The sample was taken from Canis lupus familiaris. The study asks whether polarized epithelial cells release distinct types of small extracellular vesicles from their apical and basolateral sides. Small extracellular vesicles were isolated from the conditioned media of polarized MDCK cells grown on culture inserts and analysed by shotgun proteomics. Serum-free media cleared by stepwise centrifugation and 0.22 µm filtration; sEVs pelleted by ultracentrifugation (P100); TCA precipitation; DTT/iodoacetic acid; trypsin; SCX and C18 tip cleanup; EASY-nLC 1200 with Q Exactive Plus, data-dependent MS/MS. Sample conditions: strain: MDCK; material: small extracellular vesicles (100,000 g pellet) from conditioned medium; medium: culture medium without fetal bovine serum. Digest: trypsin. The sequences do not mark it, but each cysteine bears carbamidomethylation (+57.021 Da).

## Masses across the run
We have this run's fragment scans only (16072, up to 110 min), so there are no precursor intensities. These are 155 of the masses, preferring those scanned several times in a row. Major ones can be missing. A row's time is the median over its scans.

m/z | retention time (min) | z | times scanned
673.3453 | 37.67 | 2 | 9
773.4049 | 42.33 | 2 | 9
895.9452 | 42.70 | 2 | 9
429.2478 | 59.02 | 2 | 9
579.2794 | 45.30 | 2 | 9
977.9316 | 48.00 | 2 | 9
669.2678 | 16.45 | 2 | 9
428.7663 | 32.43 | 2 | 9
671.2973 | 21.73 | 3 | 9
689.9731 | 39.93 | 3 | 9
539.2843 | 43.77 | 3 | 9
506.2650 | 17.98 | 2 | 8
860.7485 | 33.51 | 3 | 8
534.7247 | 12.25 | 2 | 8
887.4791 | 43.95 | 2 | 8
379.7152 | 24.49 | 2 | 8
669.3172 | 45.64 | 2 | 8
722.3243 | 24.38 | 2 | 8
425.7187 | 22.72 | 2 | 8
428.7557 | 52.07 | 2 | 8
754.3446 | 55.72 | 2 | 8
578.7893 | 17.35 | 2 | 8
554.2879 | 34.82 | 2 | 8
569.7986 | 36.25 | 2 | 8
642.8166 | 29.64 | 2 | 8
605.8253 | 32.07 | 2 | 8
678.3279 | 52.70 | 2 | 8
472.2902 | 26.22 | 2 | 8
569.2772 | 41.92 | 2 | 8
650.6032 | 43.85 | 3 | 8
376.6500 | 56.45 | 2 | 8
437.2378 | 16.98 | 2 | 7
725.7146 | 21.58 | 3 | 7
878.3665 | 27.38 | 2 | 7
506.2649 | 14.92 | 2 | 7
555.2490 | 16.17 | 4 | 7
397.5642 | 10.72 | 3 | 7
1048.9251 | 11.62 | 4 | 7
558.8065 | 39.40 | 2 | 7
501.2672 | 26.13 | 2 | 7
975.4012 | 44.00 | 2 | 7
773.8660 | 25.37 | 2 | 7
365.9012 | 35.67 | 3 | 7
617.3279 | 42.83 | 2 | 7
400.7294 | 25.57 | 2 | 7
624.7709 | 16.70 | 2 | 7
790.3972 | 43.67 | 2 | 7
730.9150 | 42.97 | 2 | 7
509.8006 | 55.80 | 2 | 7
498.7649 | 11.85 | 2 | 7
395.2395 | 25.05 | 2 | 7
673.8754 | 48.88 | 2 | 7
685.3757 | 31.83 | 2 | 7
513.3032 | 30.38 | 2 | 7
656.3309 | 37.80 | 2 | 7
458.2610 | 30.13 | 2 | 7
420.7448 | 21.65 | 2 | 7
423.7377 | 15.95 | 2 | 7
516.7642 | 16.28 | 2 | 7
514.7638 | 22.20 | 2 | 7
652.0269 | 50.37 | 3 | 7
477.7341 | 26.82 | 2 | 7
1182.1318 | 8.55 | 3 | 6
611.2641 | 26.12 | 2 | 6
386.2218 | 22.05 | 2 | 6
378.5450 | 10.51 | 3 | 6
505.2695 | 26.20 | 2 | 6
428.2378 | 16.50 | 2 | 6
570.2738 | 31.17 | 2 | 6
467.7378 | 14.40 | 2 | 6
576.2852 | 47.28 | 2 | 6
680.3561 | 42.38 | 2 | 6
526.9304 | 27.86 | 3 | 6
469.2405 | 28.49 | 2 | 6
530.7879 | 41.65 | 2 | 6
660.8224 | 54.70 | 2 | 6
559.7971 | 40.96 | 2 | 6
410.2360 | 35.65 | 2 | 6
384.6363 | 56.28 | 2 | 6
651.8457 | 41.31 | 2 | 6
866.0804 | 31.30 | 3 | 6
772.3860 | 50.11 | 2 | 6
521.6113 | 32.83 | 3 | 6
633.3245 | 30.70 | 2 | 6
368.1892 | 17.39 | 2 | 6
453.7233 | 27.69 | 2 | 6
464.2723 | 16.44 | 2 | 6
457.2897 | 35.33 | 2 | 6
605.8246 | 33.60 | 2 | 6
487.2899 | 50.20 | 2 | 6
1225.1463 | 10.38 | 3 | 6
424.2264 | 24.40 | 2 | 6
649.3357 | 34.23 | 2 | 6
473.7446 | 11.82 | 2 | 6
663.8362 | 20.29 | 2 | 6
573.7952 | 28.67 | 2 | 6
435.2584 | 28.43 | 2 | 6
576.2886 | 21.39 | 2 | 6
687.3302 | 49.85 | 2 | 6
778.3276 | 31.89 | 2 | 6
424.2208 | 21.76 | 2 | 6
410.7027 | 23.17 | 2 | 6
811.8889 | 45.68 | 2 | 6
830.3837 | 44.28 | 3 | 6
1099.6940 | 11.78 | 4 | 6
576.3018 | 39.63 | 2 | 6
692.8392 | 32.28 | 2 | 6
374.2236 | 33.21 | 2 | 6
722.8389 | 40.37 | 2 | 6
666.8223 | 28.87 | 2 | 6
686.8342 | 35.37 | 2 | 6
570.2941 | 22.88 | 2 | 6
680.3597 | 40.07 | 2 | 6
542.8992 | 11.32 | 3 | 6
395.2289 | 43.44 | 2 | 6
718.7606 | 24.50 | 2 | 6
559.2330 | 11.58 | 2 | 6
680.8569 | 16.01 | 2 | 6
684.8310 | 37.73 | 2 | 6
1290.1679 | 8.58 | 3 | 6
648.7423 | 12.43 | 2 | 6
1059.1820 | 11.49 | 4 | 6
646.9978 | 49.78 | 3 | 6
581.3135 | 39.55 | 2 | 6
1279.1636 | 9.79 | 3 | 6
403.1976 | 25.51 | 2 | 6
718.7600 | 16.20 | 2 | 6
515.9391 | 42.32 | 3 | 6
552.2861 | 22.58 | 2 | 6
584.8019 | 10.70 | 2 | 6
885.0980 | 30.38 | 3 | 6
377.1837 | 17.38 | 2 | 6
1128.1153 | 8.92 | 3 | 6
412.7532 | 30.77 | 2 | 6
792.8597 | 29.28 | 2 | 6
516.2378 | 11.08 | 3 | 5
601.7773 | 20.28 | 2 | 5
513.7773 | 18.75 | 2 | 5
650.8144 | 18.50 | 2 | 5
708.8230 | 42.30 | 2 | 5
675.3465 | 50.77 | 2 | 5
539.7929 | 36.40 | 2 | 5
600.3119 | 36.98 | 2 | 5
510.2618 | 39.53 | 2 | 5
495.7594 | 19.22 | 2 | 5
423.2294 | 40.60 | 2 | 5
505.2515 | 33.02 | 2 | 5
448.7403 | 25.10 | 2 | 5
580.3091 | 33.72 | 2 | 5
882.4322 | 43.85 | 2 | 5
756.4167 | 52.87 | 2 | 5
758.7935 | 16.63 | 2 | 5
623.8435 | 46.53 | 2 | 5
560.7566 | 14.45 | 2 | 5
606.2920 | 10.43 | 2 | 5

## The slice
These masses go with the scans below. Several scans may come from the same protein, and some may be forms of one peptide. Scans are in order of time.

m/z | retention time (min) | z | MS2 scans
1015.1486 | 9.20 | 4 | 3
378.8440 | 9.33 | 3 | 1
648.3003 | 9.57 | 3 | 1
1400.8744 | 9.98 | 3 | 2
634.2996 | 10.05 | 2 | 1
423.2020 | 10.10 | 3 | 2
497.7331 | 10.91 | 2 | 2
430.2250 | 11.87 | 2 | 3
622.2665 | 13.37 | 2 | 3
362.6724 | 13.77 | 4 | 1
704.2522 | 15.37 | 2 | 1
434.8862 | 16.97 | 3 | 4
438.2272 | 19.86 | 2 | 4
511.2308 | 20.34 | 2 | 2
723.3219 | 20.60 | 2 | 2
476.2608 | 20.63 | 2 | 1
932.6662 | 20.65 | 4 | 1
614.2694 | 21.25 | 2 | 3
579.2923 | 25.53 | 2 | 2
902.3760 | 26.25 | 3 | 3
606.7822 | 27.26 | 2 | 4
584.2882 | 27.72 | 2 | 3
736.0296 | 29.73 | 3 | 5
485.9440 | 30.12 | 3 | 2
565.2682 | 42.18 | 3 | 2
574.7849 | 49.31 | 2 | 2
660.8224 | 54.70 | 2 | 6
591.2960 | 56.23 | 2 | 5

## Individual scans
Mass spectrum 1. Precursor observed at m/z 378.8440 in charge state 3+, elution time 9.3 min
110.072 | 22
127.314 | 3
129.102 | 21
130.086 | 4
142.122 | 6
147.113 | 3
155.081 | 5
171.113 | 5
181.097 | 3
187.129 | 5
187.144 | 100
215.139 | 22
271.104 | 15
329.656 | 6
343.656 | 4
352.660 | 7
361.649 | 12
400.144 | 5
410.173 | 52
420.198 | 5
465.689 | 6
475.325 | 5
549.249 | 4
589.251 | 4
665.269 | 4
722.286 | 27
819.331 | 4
Assigned peaks: 271.104 = y2 +HD; 400.144 = y3 +E; 665.269 = y6 +GHA; 722.286 = y7 +G; 361.649 = y7^2+; 819.331 = y8 +P; 410.173 = y8^2+; 215.139 = b2 +TL; 187.144 = a2; 155.081 = internal-PG; 420.198 = internal-PGGHA; 110.072 = imm H
Proposed sequence: TLTPGGHAEHD
Assignment confidence: very high, 99%
Source protein: Cysteine-rich protein 2 (CRIP2, A0A8I3PNR8)

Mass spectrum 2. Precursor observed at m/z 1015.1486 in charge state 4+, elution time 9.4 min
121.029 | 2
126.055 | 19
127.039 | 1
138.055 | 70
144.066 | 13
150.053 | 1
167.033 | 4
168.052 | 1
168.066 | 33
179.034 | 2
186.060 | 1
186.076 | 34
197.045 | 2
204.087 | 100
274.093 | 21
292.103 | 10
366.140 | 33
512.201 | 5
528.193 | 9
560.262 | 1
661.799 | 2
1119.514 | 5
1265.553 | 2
Assigned peaks: none
Proposed sequence: no reliable match

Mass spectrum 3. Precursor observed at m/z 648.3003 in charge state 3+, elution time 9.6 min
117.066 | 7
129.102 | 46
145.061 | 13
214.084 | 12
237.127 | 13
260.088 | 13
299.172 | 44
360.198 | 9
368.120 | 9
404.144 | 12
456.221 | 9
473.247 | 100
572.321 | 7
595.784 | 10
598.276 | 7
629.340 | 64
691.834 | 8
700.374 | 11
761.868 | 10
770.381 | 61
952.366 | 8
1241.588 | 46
Assigned peaks: 360.198 = y3 +GQR; 473.247 = y4 +P(+15.99); 237.127 = y4^2+; 572.321 = y5 +V; 629.340 = y6 +G; 700.374 = y7 +A; 1241.588 = y13; 770.381 = y16^2+ +P(+15.99)GK; 145.061 = b2 +GS; 404.144 = b5 +SGD; 456.221 = y4-17; 761.868 = y16-17^2+; 214.084 = b3-18; 117.066 = a2; 260.088 = internal-SGD; 299.172 = internal-P(+15.99)GK
Proposed sequence: GSSGDP(+15.99)GKP(+15.99)GEAGNAGVP(+15.99)GQR
Assignment confidence: low, 40%
Source protein: Collagen type V alpha 2 chain (COL5A2, A0A8C0N620), if the peptide is right

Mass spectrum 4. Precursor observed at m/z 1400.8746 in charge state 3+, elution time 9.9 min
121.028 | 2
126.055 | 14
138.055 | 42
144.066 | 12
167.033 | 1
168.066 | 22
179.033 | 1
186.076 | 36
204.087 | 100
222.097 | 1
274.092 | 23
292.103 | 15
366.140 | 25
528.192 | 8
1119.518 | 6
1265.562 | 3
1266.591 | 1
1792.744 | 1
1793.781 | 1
Assigned peaks: none
Proposed sequence: no peptide assigned

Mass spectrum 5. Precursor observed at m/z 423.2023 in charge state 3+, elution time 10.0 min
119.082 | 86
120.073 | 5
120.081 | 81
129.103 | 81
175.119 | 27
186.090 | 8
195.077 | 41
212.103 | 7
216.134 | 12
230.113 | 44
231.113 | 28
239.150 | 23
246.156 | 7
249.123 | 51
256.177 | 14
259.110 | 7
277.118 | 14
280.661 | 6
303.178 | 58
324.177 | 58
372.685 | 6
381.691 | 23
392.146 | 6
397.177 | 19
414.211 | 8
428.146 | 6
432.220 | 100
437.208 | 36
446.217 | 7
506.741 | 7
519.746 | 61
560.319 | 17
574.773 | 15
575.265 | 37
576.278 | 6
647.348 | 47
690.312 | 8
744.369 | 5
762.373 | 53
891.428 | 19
Assigned peaks: 175.119 = y1 +R; 246.156 = y2 +A; 303.178 = y3 +G; 432.220 = y4 +E; 560.319 = y5 +K; 280.661 = y5^2+; 647.348 = y6 +S; 324.177 = y6^2+; 762.373 = y7 +D; 381.691 = y7^2+; 891.428 = y8 +E; 446.217 = y8^2+; 519.746 = y9^2+ +F; 230.113 = b2 +TQ; 414.211 = y4-18; 744.369 = y7-18; 372.685 = y7-18^2+; 437.208 = y8-18^2+; 574.773 = y10-18^2+; 575.265 = y10-17^2+; 212.103 = b2-18; 216.134 = internal-SK; 249.123 = internal-FE-28; 259.110 = internal-FE-18; 277.118 = internal-FE; 392.146 = internal-FED; 120.081 = imm F
Proposed sequence: TQFEDSKEGAR
Assignment confidence: very high, 99%
Source protein: Mucin-1 (MUC1, A0A8C0PE41)

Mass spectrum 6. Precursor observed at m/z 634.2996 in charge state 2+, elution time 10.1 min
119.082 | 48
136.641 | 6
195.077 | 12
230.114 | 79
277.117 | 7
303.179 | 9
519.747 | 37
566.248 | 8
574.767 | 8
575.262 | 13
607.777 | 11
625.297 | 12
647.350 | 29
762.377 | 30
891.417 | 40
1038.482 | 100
The same neutral mass as scan 5, in a different charge state and at about the same time. The peaks in common include scan 5's b2, y3, y6, y7, y8 and y9^2+.
Assigned peaks: 303.179 = y3 +GAR; 647.350 = y6 +SKE; 762.377 = y7 +D; 891.417 = y8 +E; 1038.482 = y9 +F; 519.747 = y9^2+; 230.114 = b2 +TQ; 574.767 = y10-18^2+; 575.262 = y10-17^2+; 625.297 = precursor-18^2+; 277.117 = internal-FE
Proposed sequence: TQFEDSKEGAR
Assignment confidence: very high, 99%
Source protein: Mucin-1 (MUC1, A0A8C0PE41)

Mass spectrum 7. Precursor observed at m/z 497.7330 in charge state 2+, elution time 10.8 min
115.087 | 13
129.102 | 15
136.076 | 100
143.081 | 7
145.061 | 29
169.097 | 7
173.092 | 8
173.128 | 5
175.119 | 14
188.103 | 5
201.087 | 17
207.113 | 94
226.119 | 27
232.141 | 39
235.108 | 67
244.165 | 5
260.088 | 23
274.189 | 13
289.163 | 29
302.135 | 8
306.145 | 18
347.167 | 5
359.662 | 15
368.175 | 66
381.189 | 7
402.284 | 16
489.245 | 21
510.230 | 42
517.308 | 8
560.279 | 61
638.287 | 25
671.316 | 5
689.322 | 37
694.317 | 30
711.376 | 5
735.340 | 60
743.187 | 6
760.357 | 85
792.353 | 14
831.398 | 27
Assigned peaks: 175.119 = y1 +R; 289.163 = y2 +N; 489.245 = y4 +AE; 560.279 = y5 +A; 689.322 = y6 +E; 760.357 = y7 +A; 831.398 = y8 +A; 235.108 = b2 +YA; 306.145 = b3 +A; 671.316 = y6-18; 207.113 = a2; 115.087 = internal-AA-28; 143.081 = internal-AA; 173.092 = internal-AE-28; 201.087 = internal-AE; 136.076 = imm Y
Proposed sequence: YAAEAAENR
Assignment confidence: very high, 99%
Source protein: Receptor-type tyrosine-protein phosphatase eta (PTPRJ, A0A8P0NP06)
Further peaks fit a co-eluting peptide: SGDPQYDGR, charge 2, m/z 497.71; its peaks: 145.061 = b2; 232.141 = y2; 260.088 = b3; 347.167 = y3; 510.230 = y4; 638.287 = y5; 735.340 = y6

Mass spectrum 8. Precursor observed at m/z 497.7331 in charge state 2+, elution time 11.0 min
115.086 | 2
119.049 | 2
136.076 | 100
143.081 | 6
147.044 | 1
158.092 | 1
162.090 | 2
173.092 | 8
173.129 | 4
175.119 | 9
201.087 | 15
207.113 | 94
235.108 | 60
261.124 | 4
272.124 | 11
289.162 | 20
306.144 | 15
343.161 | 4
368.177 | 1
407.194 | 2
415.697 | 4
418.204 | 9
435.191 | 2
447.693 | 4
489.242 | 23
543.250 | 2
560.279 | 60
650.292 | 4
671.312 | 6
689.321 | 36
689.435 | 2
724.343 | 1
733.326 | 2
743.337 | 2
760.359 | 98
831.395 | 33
Same precursor as scan 7 and at about the same time. The peaks in common include scan 7's b3, y1, y2, y4, y5, y6, y7 and y8.
Assigned peaks: 175.119 = y1 +R; 289.162 = y2 +N; 418.204 = y3 +E; 489.242 = y4 +A; 560.279 = y5 +A; 689.321 = y6 +E; 760.359 = y7 +A; 831.395 = y8 +A; 235.108 = b2 +YA; 306.144 = b3 +A; 435.191 = b4 +E; 158.092 = y1-17; 543.250 = y5-17; 671.312 = y6-18; 743.337 = y7-17; 407.194 = y8-18^2+; 207.113 = a2; 115.086 = internal-AA-28; 143.081 = internal-AA; 173.092 = internal-AE-28; 201.087 = internal-AE; 272.124 = internal-AAE; 343.161 = internal-AAEA; 136.076 = imm Y
Proposed sequence: YAAEAAENR
Assignment confidence: very high, 99%
Source protein: Receptor-type tyrosine-protein phosphatase eta (PTPRJ, A0A8P0NP06)

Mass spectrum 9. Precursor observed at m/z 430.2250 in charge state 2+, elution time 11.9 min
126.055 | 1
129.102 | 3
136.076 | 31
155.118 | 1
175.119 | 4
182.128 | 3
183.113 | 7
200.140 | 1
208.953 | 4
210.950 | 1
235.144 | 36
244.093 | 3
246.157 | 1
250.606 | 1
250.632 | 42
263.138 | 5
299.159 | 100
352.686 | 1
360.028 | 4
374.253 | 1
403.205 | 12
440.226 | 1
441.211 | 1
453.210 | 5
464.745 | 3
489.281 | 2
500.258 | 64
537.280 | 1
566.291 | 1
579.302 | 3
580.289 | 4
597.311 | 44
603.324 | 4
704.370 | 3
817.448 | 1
Assigned peaks: 175.119 = y1 +R; 403.205 = y4 +GGN; 500.258 = y5 +P; 250.632 = y5^2+; 597.311 = y6 +P; 299.159 = y6^2+; 263.138 = b2 +YV; 580.289 = y6-17; 235.144 = a2; 136.076 = imm Y
Proposed sequence: YVPPGGNR
Assignment confidence: high, 95%
Source protein: Mucin-1 (MUC1, A0A8C0PE41)

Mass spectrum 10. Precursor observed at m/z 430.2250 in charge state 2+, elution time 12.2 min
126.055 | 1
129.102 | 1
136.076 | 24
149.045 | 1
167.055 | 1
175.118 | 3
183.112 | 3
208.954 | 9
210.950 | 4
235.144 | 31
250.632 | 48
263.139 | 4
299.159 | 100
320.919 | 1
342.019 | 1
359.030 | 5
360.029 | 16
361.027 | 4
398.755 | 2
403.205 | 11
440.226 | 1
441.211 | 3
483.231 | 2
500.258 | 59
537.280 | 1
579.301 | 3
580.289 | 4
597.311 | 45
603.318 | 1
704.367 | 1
The same precursor as scan 9 and at about the same time. The peaks in common include scan 9's b2, y1, y4, y5, y5^2+, y6 and y6^2+.
Assigned peaks: 175.118 = y1 +R; 403.205 = y4 +GGN; 500.258 = y5 +P; 250.632 = y5^2+; 597.311 = y6 +P; 299.159 = y6^2+; 263.139 = b2 +YV; 483.231 = y5-17; 580.289 = y6-17; 235.144 = a2; 136.076 = imm Y
Proposed sequence: YVPPGGNR
Assignment confidence: very high, 98%
Source protein: Mucin-1 (MUC1, A0A8C0PE41)

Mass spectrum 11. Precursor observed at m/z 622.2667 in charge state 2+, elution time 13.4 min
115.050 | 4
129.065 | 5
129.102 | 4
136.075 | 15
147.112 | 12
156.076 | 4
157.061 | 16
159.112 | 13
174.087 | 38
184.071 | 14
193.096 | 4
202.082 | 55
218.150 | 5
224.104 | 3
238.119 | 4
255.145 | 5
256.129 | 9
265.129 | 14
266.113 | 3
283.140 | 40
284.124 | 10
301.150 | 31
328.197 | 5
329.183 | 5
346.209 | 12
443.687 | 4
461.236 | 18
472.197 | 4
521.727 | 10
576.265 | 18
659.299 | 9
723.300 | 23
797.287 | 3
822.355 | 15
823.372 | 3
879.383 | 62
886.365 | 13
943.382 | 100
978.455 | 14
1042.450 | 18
Assigned peaks: 147.112 = y1 +K; 218.150 = y2 +A; 346.209 = y3 +Q; 461.236 = y4 +D; 576.265 = y5 +D; 723.300 = y6 +M(+15.99); 886.365 = y7 +Y; 443.687 = y7^2+; 943.382 = y8 +G; 472.197 = y8^2+; 1042.450 = y9 +V; 521.727 = y9^2+; 202.082 = b2 +NS; 301.150 = b3 +V; 129.102 = y1-18; 328.197 = y3-18; 329.183 = y3-17; 659.299 = y6-64; 879.383 = y8-64; 978.455 = y9-64; 184.071 = b2-18; 283.140 = b3-18; 284.124 = b3-17; 174.087 = a2; 136.075 = imm Y
Proposed sequence: NSVGYM(+15.99)DDQAK
Assignment confidence: very high, 99%
Source protein: Collagen type V alpha 2 chain (COL5A2, A0A8C0N620)

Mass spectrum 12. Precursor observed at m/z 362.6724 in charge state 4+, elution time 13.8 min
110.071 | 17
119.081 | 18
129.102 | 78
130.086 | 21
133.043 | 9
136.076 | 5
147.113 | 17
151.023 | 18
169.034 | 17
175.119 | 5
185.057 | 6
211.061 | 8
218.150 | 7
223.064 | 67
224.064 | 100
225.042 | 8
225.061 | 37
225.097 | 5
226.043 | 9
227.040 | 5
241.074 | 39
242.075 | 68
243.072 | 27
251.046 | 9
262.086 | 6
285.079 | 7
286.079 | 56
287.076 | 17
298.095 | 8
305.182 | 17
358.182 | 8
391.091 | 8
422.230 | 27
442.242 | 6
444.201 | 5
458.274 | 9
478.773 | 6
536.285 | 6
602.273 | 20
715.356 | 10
Assigned peaks: 147.113 = y1 +K; 218.150 = y2 +A; 305.182 = y3 +S; 442.242 = y4 +H; 602.273 = y5 +C; 715.356 = y6 +L; 358.182 = y6^2+; 422.230 = y7^2+ +K; 478.773 = y8^2+ +L; 536.285 = y9^2+ +D; 262.086 = b2 +TC; 129.102 = y1-18; 130.086 = y1-17; 391.091 = internal-CDD; 110.071 = imm H; 133.043 = imm C(cam)
Proposed sequence: TCDDLKLCHSAK
Assignment confidence: very high, 99%
Source protein: Collagen type V alpha 2 chain (COL5A2, A0A8C0N620)

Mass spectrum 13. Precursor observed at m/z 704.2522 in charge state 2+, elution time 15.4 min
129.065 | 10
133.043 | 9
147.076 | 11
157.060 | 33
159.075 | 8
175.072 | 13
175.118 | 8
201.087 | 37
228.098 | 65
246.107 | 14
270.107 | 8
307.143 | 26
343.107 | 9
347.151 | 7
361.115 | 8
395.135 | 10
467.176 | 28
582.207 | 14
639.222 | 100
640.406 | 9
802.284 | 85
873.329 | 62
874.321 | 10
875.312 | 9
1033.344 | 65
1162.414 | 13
Assigned peaks: 307.143 = y2 +CK; 467.176 = y3 +C; 582.207 = y4 +D; 639.222 = y5 +G; 802.284 = y6 +Y; 873.329 = y7 +A; 1033.344 = y8 +C; 1162.414 = y9 +E; 175.072 = b2 +SS; 246.107 = b3 +A; 157.060 = b2-18; 228.098 = b3-18; 147.076 = a2; 159.075 = internal-SA; 201.087 = internal-AE; 343.107 = internal-AEC-18; 361.115 = internal-AEC; 133.043 = imm C(cam)
Proposed sequence: SSAECAYGDCCK
Assignment confidence: very high, 99%
Source protein: ADAM metallopeptidase domain 9 (ADAM9, A0A8C0N948)

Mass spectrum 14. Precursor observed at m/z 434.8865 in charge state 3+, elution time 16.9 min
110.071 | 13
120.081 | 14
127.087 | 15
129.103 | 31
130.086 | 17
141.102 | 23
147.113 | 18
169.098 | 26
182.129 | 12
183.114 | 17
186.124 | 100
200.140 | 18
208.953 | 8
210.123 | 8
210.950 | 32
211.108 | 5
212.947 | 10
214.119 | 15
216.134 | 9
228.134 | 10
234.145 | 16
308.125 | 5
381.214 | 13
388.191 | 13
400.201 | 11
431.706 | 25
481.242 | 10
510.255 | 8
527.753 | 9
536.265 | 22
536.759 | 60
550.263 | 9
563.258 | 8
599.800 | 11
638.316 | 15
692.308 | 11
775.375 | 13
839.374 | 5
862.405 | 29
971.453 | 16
Assigned peaks: 147.113 = y1 +K; 234.145 = y2 +S; 381.214 = y3 +F; 510.255 = y4 +E; 638.316 = y5 +Q; 775.375 = y6 +H; 388.191 = y6^2+; 862.405 = y7 +S; 431.706 = y7^2+; 481.242 = y8^2+ +V; 214.119 = b2 +NV; 129.103 = y1-18; 130.086 = y1-17; 216.134 = y2-18; 536.265 = y9-18^2+; 536.759 = y9-17^2+; 186.124 = a2; 200.140 = internal-VQ-28; 228.134 = internal-VQ; 110.071 = imm H; 120.081 = imm F
Proposed sequence: NVQVSHQEFSK
Assignment confidence: very high, 99%
Source protein: Programmed cell death 6-interacting protein (PDCD6IP, A0A8C0PIN7)

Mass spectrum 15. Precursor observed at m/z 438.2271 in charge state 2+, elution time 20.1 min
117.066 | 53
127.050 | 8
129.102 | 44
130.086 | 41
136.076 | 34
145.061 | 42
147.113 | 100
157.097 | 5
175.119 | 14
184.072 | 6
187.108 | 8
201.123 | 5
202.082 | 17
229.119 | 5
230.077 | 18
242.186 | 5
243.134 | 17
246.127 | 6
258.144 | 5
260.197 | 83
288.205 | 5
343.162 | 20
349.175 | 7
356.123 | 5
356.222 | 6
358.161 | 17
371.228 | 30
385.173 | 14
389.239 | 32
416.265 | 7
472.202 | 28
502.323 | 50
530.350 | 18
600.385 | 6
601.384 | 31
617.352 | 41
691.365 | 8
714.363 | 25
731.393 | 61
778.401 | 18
Assigned peaks: 147.113 = y1 +K; 260.197 = y2 +I; 389.239 = y3 +E; 502.323 = y4 +L; 617.352 = y5 +D; 731.393 = y6 +N; 145.061 = b2 +GS; 129.102 = y1-18; 130.086 = y1-17; 242.186 = y2-18; 371.228 = y3-18; 714.363 = y6-17; 127.050 = b2-18; 356.123 = b4-18; 117.066 = a2; 184.072 = internal-SN-18; 201.123 = internal-DL-28; 202.082 = internal-SN; 229.119 = internal-DL; 230.077 = internal-ND; 243.134 = internal-LE; 343.162 = internal-NDL; 358.161 = internal-DLE; 472.202 = internal-NDLE
Proposed sequence: GSNDLEIK
Assignment confidence: very high, 99%
Source protein: Collagen type V alpha 2 chain (COL5A2, A0A8C0N620)

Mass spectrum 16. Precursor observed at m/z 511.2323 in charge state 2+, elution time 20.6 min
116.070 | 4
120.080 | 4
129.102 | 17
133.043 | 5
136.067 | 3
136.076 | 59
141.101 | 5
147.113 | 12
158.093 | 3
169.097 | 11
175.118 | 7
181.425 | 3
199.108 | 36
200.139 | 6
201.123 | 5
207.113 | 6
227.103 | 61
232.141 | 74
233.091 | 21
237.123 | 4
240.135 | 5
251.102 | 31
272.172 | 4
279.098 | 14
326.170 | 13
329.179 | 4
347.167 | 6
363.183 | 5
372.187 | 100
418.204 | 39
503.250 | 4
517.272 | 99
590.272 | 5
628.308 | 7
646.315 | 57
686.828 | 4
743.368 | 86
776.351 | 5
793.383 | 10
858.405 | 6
Assigned peaks: 175.118 = y1 +R; 232.141 = y2 +G; 347.167 = y3 +D; 418.204 = y4 +A; 517.272 = y5 +V; 646.315 = y6 +E; 743.368 = y7 +P; 372.187 = y7^2+; 279.098 = b2 +YD; 158.093 = y1-17; 628.308 = y6-18; 363.183 = y7-18^2+; 251.102 = a2; 199.108 = internal-PE-28; 227.103 = internal-PE; 326.170 = internal-PEV; 136.076 = imm Y
Proposed sequence: YDPEVADGR
Assignment confidence: very high, 99%
Source protein: Cystatin LXN-type domain-containing protein (A0A8C0RNF0)

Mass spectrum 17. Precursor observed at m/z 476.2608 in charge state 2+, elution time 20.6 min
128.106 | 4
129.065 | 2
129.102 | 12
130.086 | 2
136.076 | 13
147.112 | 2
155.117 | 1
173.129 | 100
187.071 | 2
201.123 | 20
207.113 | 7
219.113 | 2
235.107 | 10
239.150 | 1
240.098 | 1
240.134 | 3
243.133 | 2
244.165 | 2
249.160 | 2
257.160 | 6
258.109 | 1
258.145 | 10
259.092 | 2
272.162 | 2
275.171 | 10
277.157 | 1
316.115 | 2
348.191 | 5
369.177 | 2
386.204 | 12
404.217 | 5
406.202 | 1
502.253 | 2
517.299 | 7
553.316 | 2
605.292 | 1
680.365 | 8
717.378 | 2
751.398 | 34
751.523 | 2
Assigned peaks: 147.112 = y1 +K; 275.171 = y2 +Q; 404.217 = y3 +E; 517.299 = y4 +I; 680.365 = y5 +Y; 751.398 = y6 +A; 201.123 = b2 +TV; 272.162 = b3 +A; 129.102 = y1-18; 130.086 = y1-17; 257.160 = y2-18; 258.145 = y2-17; 386.204 = y3-18; 173.129 = a2; 244.165 = a3; 207.113 = internal-AY-28; 235.107 = internal-AY; 240.098 = internal-EQ-18; 243.133 = internal-IE; 249.160 = internal-YI-28; 258.109 = internal-EQ; 277.157 = internal-YI; 348.191 = internal-AYI; 136.076 = imm Y
Proposed sequence: TVAYIEQK
Assignment confidence: very high, 99%
Source protein: Protein disulfide-isomerase (PDIA3, A0A8C0NPX9)

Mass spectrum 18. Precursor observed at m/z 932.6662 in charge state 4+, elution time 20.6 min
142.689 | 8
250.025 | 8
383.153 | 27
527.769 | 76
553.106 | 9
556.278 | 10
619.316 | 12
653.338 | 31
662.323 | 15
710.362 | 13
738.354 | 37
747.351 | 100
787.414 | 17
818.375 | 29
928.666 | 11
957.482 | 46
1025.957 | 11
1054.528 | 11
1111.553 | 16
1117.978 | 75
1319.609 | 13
Assigned peaks: 619.316 = y6; 787.414 = y8 +PA; 957.482 = y10 +P(+15.99)G; 1054.528 = y11 +P; 527.769 = y11^2+; 1111.553 = y12 +G; 556.278 = y12^2+; 662.323 = y14^2+ +PD; 747.351 = y16^2+ +P(+15.99)G; 653.338 = b7; 710.362 = b8 +G; 818.375 = b18^2+; 1117.978 = b24^2+; 738.354 = y16-18^2+
Proposed sequence: VGDRGPAGP(+15.99)P(+15.99)GGP(+15.99)GDKGDP(+15.99)GEDGQP(+15.99)GPDGPP(+15.99)GPAGTTGQR
Assignment confidence: very low, 30%
Source protein: Collagen type V alpha 2 chain (COL5A2, A0A8C0N620), if the peptide is right

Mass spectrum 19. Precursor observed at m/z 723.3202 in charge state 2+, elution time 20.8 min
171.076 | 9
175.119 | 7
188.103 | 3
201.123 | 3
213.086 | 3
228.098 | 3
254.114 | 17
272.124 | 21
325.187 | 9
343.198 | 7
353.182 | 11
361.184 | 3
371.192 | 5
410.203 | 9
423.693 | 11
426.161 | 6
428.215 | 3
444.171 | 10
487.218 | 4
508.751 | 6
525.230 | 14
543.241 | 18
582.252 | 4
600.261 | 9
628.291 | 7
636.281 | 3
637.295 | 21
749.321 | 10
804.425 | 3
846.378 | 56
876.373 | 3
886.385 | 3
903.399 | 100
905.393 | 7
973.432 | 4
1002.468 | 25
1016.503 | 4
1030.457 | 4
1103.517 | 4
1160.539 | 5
Assigned peaks: 175.119 = y1 +R; 361.184 = y3 +GE; 636.281 = y6 +GSM; 749.321 = y7 +P(+15.99); 846.378 = y8 +P; 423.693 = y8^2+; 903.399 = y9 +G; 1002.468 = y10 +V; 1103.517 = y11 +T; 1160.539 = y12 +G; 637.295 = y13^2+ +P(+15.99); 444.171 = b5; 543.241 = b6 +V; 600.261 = b7 +G; 628.291 = y13-18^2+; 426.161 = b5-18; 525.230 = b6-18; 582.252 = b7-18; 171.076 = internal-P(+15.99)G; 201.123 = internal-TV; 254.114 = internal-P(+15.99)GT-18; 272.124 = internal-P(+15.99)GT; 371.192 = internal-P(+15.99)GTV; 428.215 = internal-P(+15.99)GTVG
Proposed sequence: GDP(+15.99)GTVGPP(+15.99)GSMGER
Assignment confidence: moderate, 75%
Source protein: Collagen type V alpha 2 chain (COL5A2, A0A8C0N620), if the peptide is right

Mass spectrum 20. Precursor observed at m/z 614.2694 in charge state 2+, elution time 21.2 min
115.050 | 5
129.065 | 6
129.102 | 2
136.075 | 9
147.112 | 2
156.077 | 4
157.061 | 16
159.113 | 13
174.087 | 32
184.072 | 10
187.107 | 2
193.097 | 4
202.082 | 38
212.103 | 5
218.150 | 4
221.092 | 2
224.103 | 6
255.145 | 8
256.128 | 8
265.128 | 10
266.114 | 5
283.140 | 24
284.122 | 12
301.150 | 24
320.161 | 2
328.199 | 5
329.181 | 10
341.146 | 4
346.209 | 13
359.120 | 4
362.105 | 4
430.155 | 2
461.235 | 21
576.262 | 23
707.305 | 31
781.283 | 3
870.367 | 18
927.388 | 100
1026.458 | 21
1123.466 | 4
Relative to scan 11, the neutral mass is about 15.99 Da lighter. Shared peaks include that scan's b2, b3, y1, y2, y3, y4 and y5. Shifted by that mass: scan 11's y6 to 707.305, y7 to 870.367, y8 to 927.388, y9 to 1026.458.
Assigned peaks: 147.112 = y1 +K; 218.150 = y2 +A; 346.209 = y3 +Q; 461.235 = y4 +D; 576.262 = y5 +D; 707.305 = y6 +M; 870.367 = y7 +Y; 927.388 = y8 +G; 1026.458 = y9 +V; 202.082 = b2 +NS; 301.150 = b3 +V; 129.102 = y1-18; 328.199 = y3-18; 329.181 = y3-17; 184.072 = b2-18; 283.140 = b3-18; 284.122 = b3-17; 341.146 = b4-17; 174.087 = a2; 159.113 = internal-SV-28; 187.107 = internal-SV; 193.097 = internal-GY-28; 221.092 = internal-GY; 320.161 = internal-VGY; 359.120 = internal-DDQ; 430.155 = internal-DDQA; 136.075 = imm Y
Proposed sequence: NSVGYMDDQAK
Assignment confidence: very high, 99%
Source protein: Collagen type V alpha 2 chain (COL5A2, A0A8C0N620)

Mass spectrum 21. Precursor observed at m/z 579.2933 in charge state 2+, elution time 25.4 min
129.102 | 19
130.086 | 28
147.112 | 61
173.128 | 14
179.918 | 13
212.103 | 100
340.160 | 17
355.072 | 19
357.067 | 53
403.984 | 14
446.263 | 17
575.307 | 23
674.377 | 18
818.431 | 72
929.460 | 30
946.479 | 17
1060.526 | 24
Assigned peaks: 147.112 = y1 +K; 446.263 = y4 +DAI; 575.307 = y5 +E; 674.377 = y6 +V; 818.431 = y8 +GS; 946.479 = y9 +Q; 1060.526 = y10 +N; 212.103 = b2 +PN; 340.160 = b3 +Q; 129.102 = y1-18; 130.086 = y1-17; 929.460 = y9-17
Proposed sequence: PNQGSVEDAIK
Assignment confidence: very high, 99%
Source protein: Collagen type V alpha 2 chain (COL5A2, A0A8C0N620)

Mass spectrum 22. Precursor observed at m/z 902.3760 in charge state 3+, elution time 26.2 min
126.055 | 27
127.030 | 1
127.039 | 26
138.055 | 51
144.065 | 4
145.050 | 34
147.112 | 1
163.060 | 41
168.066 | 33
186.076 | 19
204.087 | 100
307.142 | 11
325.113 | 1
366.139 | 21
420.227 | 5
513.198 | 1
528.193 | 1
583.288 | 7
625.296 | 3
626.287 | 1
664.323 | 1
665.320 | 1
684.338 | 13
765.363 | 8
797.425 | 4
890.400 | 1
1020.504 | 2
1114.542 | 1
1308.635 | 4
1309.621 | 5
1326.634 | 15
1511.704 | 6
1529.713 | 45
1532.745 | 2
Assigned peaks: 147.112 = y1 +K; 307.142 = y2 +C; 420.227 = y3 +I; 583.288 = y4 +Y; 684.338 = y5 +T; 797.425 = y6 +I; 1020.504 = b9; 513.198 = b5-17; 625.296 = b6-18; 138.055 = HexNAc fragment; 144.065 = HexNAc fragment; 168.066 = HexNAc-2H2O; 186.076 = HexNAc-H2O; 204.087 = HexNAc; 366.139 = HexHexNAc; 528.193 = Hex2HexNAc; 765.363 = Y1^2+; 1326.634 = Y0; 1529.713 = Y1
Proposed sequence: EASQN(+1378.48)ITYICK
Assignment confidence: high, 90%
Source protein: Collagen type V alpha 2 chain (COL5A2, A0A8C0N620)

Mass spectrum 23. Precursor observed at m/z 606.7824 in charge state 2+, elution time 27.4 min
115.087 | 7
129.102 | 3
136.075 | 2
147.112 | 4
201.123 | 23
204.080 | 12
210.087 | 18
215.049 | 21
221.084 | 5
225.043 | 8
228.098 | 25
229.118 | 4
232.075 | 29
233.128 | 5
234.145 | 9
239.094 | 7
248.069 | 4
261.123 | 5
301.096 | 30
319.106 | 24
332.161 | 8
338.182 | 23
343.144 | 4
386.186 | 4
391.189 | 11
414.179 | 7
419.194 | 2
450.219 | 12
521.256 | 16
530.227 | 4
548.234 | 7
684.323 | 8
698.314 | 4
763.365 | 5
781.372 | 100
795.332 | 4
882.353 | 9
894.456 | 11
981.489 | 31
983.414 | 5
Assigned peaks: none
Proposed sequence: no peptide assigned

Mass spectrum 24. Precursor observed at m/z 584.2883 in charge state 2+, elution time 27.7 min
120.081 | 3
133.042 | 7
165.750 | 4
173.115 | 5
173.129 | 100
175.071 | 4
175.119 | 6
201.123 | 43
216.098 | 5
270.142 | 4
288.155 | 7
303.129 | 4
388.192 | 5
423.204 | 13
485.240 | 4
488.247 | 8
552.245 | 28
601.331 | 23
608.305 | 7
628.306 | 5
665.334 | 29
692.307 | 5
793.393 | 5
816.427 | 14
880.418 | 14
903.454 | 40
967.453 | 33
Assigned peaks: 175.119 = y1 +R; 423.204 = y3 +TM(+15.99); 552.245 = y4 +E; 665.334 = y5 +I; 793.393 = y6 +Q; 880.418 = y7 +S; 967.453 = y8 +S; 201.123 = b2 +SL; 288.155 = b3 +S; 488.247 = y4-64; 601.331 = y5-64; 388.192 = y6-18^2+; 816.427 = y7-64; 903.454 = y8-64; 270.142 = b3-18; 485.240 = b5-18; 173.129 = a2; 175.071 = internal-SS; 216.098 = internal-SQ; 303.129 = internal-SSQ
Proposed sequence: SLSSQIETM(+15.99)R
Assignment confidence: very high, 99%
Source protein: Collagen type V alpha 2 chain (COL5A2, A0A8C0N620)

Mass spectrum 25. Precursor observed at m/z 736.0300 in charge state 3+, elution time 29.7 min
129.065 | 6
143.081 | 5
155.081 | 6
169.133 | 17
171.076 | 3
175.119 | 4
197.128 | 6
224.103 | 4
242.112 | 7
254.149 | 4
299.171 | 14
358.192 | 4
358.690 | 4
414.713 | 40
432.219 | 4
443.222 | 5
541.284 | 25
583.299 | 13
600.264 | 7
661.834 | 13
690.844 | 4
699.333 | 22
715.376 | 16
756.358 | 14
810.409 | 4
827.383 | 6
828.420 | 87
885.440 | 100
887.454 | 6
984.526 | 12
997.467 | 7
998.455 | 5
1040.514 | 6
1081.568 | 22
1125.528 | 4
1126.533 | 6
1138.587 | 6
Assigned peaks: 175.119 = y1 +R; 432.219 = y4 +AGE; 715.376 = y7 +P(+15.99)GL; 358.192 = y7^2+; 828.420 = y8 +P(+15.99); 414.713 = y8^2+; 885.440 = y9 +G; 443.222 = y9^2+; 984.526 = y10 +V; 1081.568 = y11 +P; 541.284 = y11^2+; 1138.587 = y12 +G; 661.834 = y14^2+ +PS; 129.065 = b2 +GA; 242.112 = b3 +P(+15.99); 827.383 = b9; 1125.528 = b13; 810.409 = y8-18; 224.103 = b3-18; 143.081 = internal-P(+15.99)G-28; 155.081 = internal-GP; 169.133 = internal-PV-28; 171.076 = internal-P(+15.99)G; 197.128 = internal-PV; 254.149 = internal-VGP; 299.171 = internal-P(+15.99)GK; 600.264 = internal-P(+15.99)GKDGE; 1126.533 = b13 iso1
Proposed sequence: GAP(+15.99)GKDGEVGPSGPVGP(+15.99)P(+15.99)GLAGER
Assignment confidence: moderate, 70%
Source protein: Collagen type V alpha 2 chain (COL5A2, A0A8C0N620), if the peptide is right

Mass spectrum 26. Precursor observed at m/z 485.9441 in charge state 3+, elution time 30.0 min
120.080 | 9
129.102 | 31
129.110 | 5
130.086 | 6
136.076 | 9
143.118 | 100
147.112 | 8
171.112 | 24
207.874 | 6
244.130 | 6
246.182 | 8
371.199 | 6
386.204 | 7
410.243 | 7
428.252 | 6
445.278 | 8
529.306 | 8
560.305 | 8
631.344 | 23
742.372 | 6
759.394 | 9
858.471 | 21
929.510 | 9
Assigned peaks: 147.112 = y1 +K; 246.182 = y2 +V; 445.278 = y4 +AQ; 560.305 = y5 +D; 631.344 = y6 +A; 759.394 = y7 +Q; 858.471 = y8 +V; 929.510 = y9 +A; 529.306 = y10^2+ +K; 171.112 = b2 +AV; 129.102 = y1-18; 130.086 = y1-17; 428.252 = y4-17; 742.372 = y7-17; 371.199 = y7-18^2+; 143.118 = a2; 244.130 = internal-DK
Proposed sequence: AVLDKAVQADAQVK
Assignment confidence: very high, 99%
Source protein: Programmed cell death 6-interacting protein (PDCD6IP, A0A8C0PIN7)

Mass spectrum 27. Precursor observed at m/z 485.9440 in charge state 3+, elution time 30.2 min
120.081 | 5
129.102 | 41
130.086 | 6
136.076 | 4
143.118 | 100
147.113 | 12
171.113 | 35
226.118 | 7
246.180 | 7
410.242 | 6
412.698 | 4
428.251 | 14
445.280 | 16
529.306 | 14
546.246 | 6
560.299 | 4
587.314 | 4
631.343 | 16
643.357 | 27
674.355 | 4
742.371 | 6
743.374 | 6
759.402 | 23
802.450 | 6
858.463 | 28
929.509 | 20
The same precursor as scan 26 and at about the same time. The peaks in common include that scan's y2, y4, y5, y6, y7, y8, y9 and y10^2+.
Assigned peaks: 147.113 = y1 +K; 246.180 = y2 +V; 445.280 = y4 +AQ; 560.299 = y5 +D; 631.343 = y6 +A; 759.402 = y7 +Q; 858.463 = y8 +V; 929.509 = y9 +A; 529.306 = y10^2+ +K; 643.357 = y12^2+ +LD; 171.113 = b2 +AV; 129.102 = y1-18; 130.086 = y1-17; 428.251 = y4-17; 742.371 = y7-17; 143.118 = a2
Proposed sequence: AVLDKAVQADAQVK
Assignment confidence: very high, 99%
Source protein: Programmed cell death 6-interacting protein (PDCD6IP, A0A8C0PIN7)

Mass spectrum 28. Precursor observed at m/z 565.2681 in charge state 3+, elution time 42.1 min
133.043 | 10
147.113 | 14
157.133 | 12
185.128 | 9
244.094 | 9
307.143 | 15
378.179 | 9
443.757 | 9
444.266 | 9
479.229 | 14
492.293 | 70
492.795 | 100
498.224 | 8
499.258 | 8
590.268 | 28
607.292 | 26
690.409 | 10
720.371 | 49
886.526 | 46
Assigned peaks: 147.113 = y1 +K; 307.143 = y2 +C; 378.179 = y3 +A; 479.229 = y4 +T; 607.292 = y5 +Q; 720.371 = y6 +I; 185.128 = b2 +AL; 499.258 = b5 +NEA; 590.268 = y5-17; 157.133 = a2; 244.094 = internal-NE; 133.043 = imm C(cam)
Proposed sequence: ALNEACESVIQTACK
Assignment confidence: very high, 99%
Source protein: Golgi apparatus protein 1 (GLG1, A0A8C0MBA2)

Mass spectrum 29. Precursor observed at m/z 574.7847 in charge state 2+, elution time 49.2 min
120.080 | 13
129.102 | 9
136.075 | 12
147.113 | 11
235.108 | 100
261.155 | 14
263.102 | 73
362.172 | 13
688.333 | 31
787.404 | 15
Assigned peaks: 147.113 = y1 +K; 261.155 = y2 +N; 688.333 = y5 +YTY; 787.404 = y6 +V; 263.102 = b2 +DF; 362.172 = b3 +V; 129.102 = y1-18; 235.108 = a2; 120.080 = imm F; 136.075 = imm Y
Proposed sequence: DFVVYTYNK
Assignment confidence: very high, 99%
Source protein: ADAM metallopeptidase domain 9 (ADAM9, A0A8C0N948)

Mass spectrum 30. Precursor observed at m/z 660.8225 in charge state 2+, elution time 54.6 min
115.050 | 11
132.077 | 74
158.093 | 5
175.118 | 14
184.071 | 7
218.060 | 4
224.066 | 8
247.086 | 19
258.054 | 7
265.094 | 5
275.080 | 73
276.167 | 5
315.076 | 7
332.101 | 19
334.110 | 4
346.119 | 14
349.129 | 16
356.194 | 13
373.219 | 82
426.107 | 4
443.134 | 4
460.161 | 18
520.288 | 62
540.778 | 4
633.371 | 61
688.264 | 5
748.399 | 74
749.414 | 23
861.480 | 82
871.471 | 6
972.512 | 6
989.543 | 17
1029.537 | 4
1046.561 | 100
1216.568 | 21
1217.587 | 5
Assigned peaks: 175.118 = y1 +R; 276.167 = y2 +T; 373.219 = y3 +P; 520.288 = y4 +F; 633.371 = y5 +I; 748.399 = y6 +D; 861.480 = y7 +L; 989.543 = y8 +Q; 1046.561 = y9 +G; 275.080 = b2 +NC; 332.101 = b3 +G; 460.161 = b4 +Q; 158.093 = y1-17; 356.194 = y3-17; 972.512 = y8-17; 1029.537 = y9-17; 258.054 = b2-17; 315.076 = b3-17; 443.134 = b4-17; 247.086 = a2; 218.060 = internal-CG; 346.119 = internal-CGQ
Proposed sequence: NCGQLDIFPTR
Assignment confidence: very high, 99%
Source protein: Mucin-1 (MUC1, A0A8C0PE41)

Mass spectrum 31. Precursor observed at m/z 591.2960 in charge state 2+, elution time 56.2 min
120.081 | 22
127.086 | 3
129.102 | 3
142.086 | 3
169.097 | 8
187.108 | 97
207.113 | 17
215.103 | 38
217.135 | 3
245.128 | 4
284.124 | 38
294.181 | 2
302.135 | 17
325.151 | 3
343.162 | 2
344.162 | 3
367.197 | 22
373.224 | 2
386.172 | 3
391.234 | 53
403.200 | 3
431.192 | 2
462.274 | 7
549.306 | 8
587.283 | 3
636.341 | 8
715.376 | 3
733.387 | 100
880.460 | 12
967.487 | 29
Assigned peaks: 294.181 = y2 +FK; 391.234 = y3 +P; 462.274 = y4 +A; 549.306 = y5 +S; 636.341 = y6 +S; 733.387 = y7 +P; 367.197 = y7^2+; 880.460 = y8 +F; 967.487 = y9 +S; 215.103 = b2 +DV; 302.135 = b3 +S; 129.102 = y1-18; 373.224 = y3-18; 715.376 = y7-18; 284.124 = b3-18; 431.192 = b4-18; 187.108 = a2; 169.097 = internal-AP; 217.135 = internal-FP-28; 245.128 = internal-FP; 343.162 = internal-PSSA; 403.200 = internal-SAPF; 587.283 = internal-PSSAPF; 120.081 = imm F
Proposed sequence: DVSFPSSAPFK
Assignment confidence: very high, 99%
Source protein: Mucin-1 (MUC1, A0A8C0PE41)

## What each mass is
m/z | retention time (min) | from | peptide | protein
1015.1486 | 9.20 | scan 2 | unknown | -
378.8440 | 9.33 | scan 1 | TLTPGGHAEHD | CRIP2
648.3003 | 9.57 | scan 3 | GSSGDP(+15.99)GKP(+15.99)GEAGNAGVP(+15.99)GQR (only a guess) | COL5A2, if the peptide is right
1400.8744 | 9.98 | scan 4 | unknown | -
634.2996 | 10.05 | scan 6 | TQFEDSKEGAR | MUC1
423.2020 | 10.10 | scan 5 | TQFEDSKEGAR | MUC1
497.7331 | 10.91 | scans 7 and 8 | YAAEAAENR | PTPRJ
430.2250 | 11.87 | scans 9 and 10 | YVPPGGNR | MUC1
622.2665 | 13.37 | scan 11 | NSVGYM(+15.99)DDQAK | COL5A2
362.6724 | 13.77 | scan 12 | TCDDLKLCHSAK | COL5A2
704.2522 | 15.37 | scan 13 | SSAECAYGDCCK | ADAM9
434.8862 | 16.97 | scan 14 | NVQVSHQEFSK | PDCD6IP
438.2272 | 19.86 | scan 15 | GSNDLEIK | COL5A2
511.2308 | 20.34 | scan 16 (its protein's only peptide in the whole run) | YDPEVADGR | Cystatin LXN-type domain-containing protein (A0A8C0RNF0) (rests on one peptide)
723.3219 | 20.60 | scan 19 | GDP(+15.99)GTVGPP(+15.99)GSMGER (uncertain) | COL5A2, if the peptide is right
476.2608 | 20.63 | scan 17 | TVAYIEQK | PDIA3
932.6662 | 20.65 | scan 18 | VGDRGPAGP(+15.99)P(+15.99)GGP(+15.99)GDKGDP(+15.99)GEDGQP(+15.99)GPDGPP(+15.99)GPAGTTGQR (only a guess) | COL5A2, if the peptide is right
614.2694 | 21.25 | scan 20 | NSVGYMDDQAK | COL5A2
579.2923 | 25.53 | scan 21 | PNQGSVEDAIK | COL5A2
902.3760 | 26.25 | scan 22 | EASQN(+1378.48)ITYICK | COL5A2
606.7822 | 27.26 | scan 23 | unknown | -
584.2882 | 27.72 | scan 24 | SLSSQIETM(+15.99)R | COL5A2
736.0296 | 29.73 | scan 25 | GAP(+15.99)GKDGEVGPSGPVGP(+15.99)P(+15.99)GLAGER (uncertain) | COL5A2, if the peptide is right
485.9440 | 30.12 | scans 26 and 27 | AVLDKAVQADAQVK | PDCD6IP
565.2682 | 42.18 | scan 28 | ALNEACESVIQTACK | GLG1
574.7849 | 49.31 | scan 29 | DFVVYTYNK | ADAM9
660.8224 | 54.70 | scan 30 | NCGQLDIFPTR | MUC1
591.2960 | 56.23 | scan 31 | DVSFPSSAPFK | MUC1

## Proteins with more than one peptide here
- Scans 5, 6, 9, 10, 30 and 31: 4 peptides of Mucin-1 (MUC1, A0A8C0PE41). These scans cover residues 403-413, 425-435, 472-482 and 500-507 of its 537 residues.
- Scans 11, 12, 15, 20, 21, 22 and 24: 6 peptides of Collagen type V alpha 2 chain (COL5A2, A0A8C0N620). These scans cover residues 1274-1283, 1295-1306, 1315-1325, 1396-1417 and 1427-1434 of its 1499 residues. Scans 3, 18, 19 and 25 may belong here too.
- Scans 13 and 29: 2 peptides of ADAM metallopeptidase domain 9 (ADAM9, A0A8C0N948). These scans cover residues 110-118 and 470-481 of its 838 residues.
- Scans 14, 26 and 27: 2 peptides of Programmed cell death 6-interacting protein (PDCD6IP, A0A8C0PIN7). These scans cover residues 497-510 and 628-638 of its 913 residues.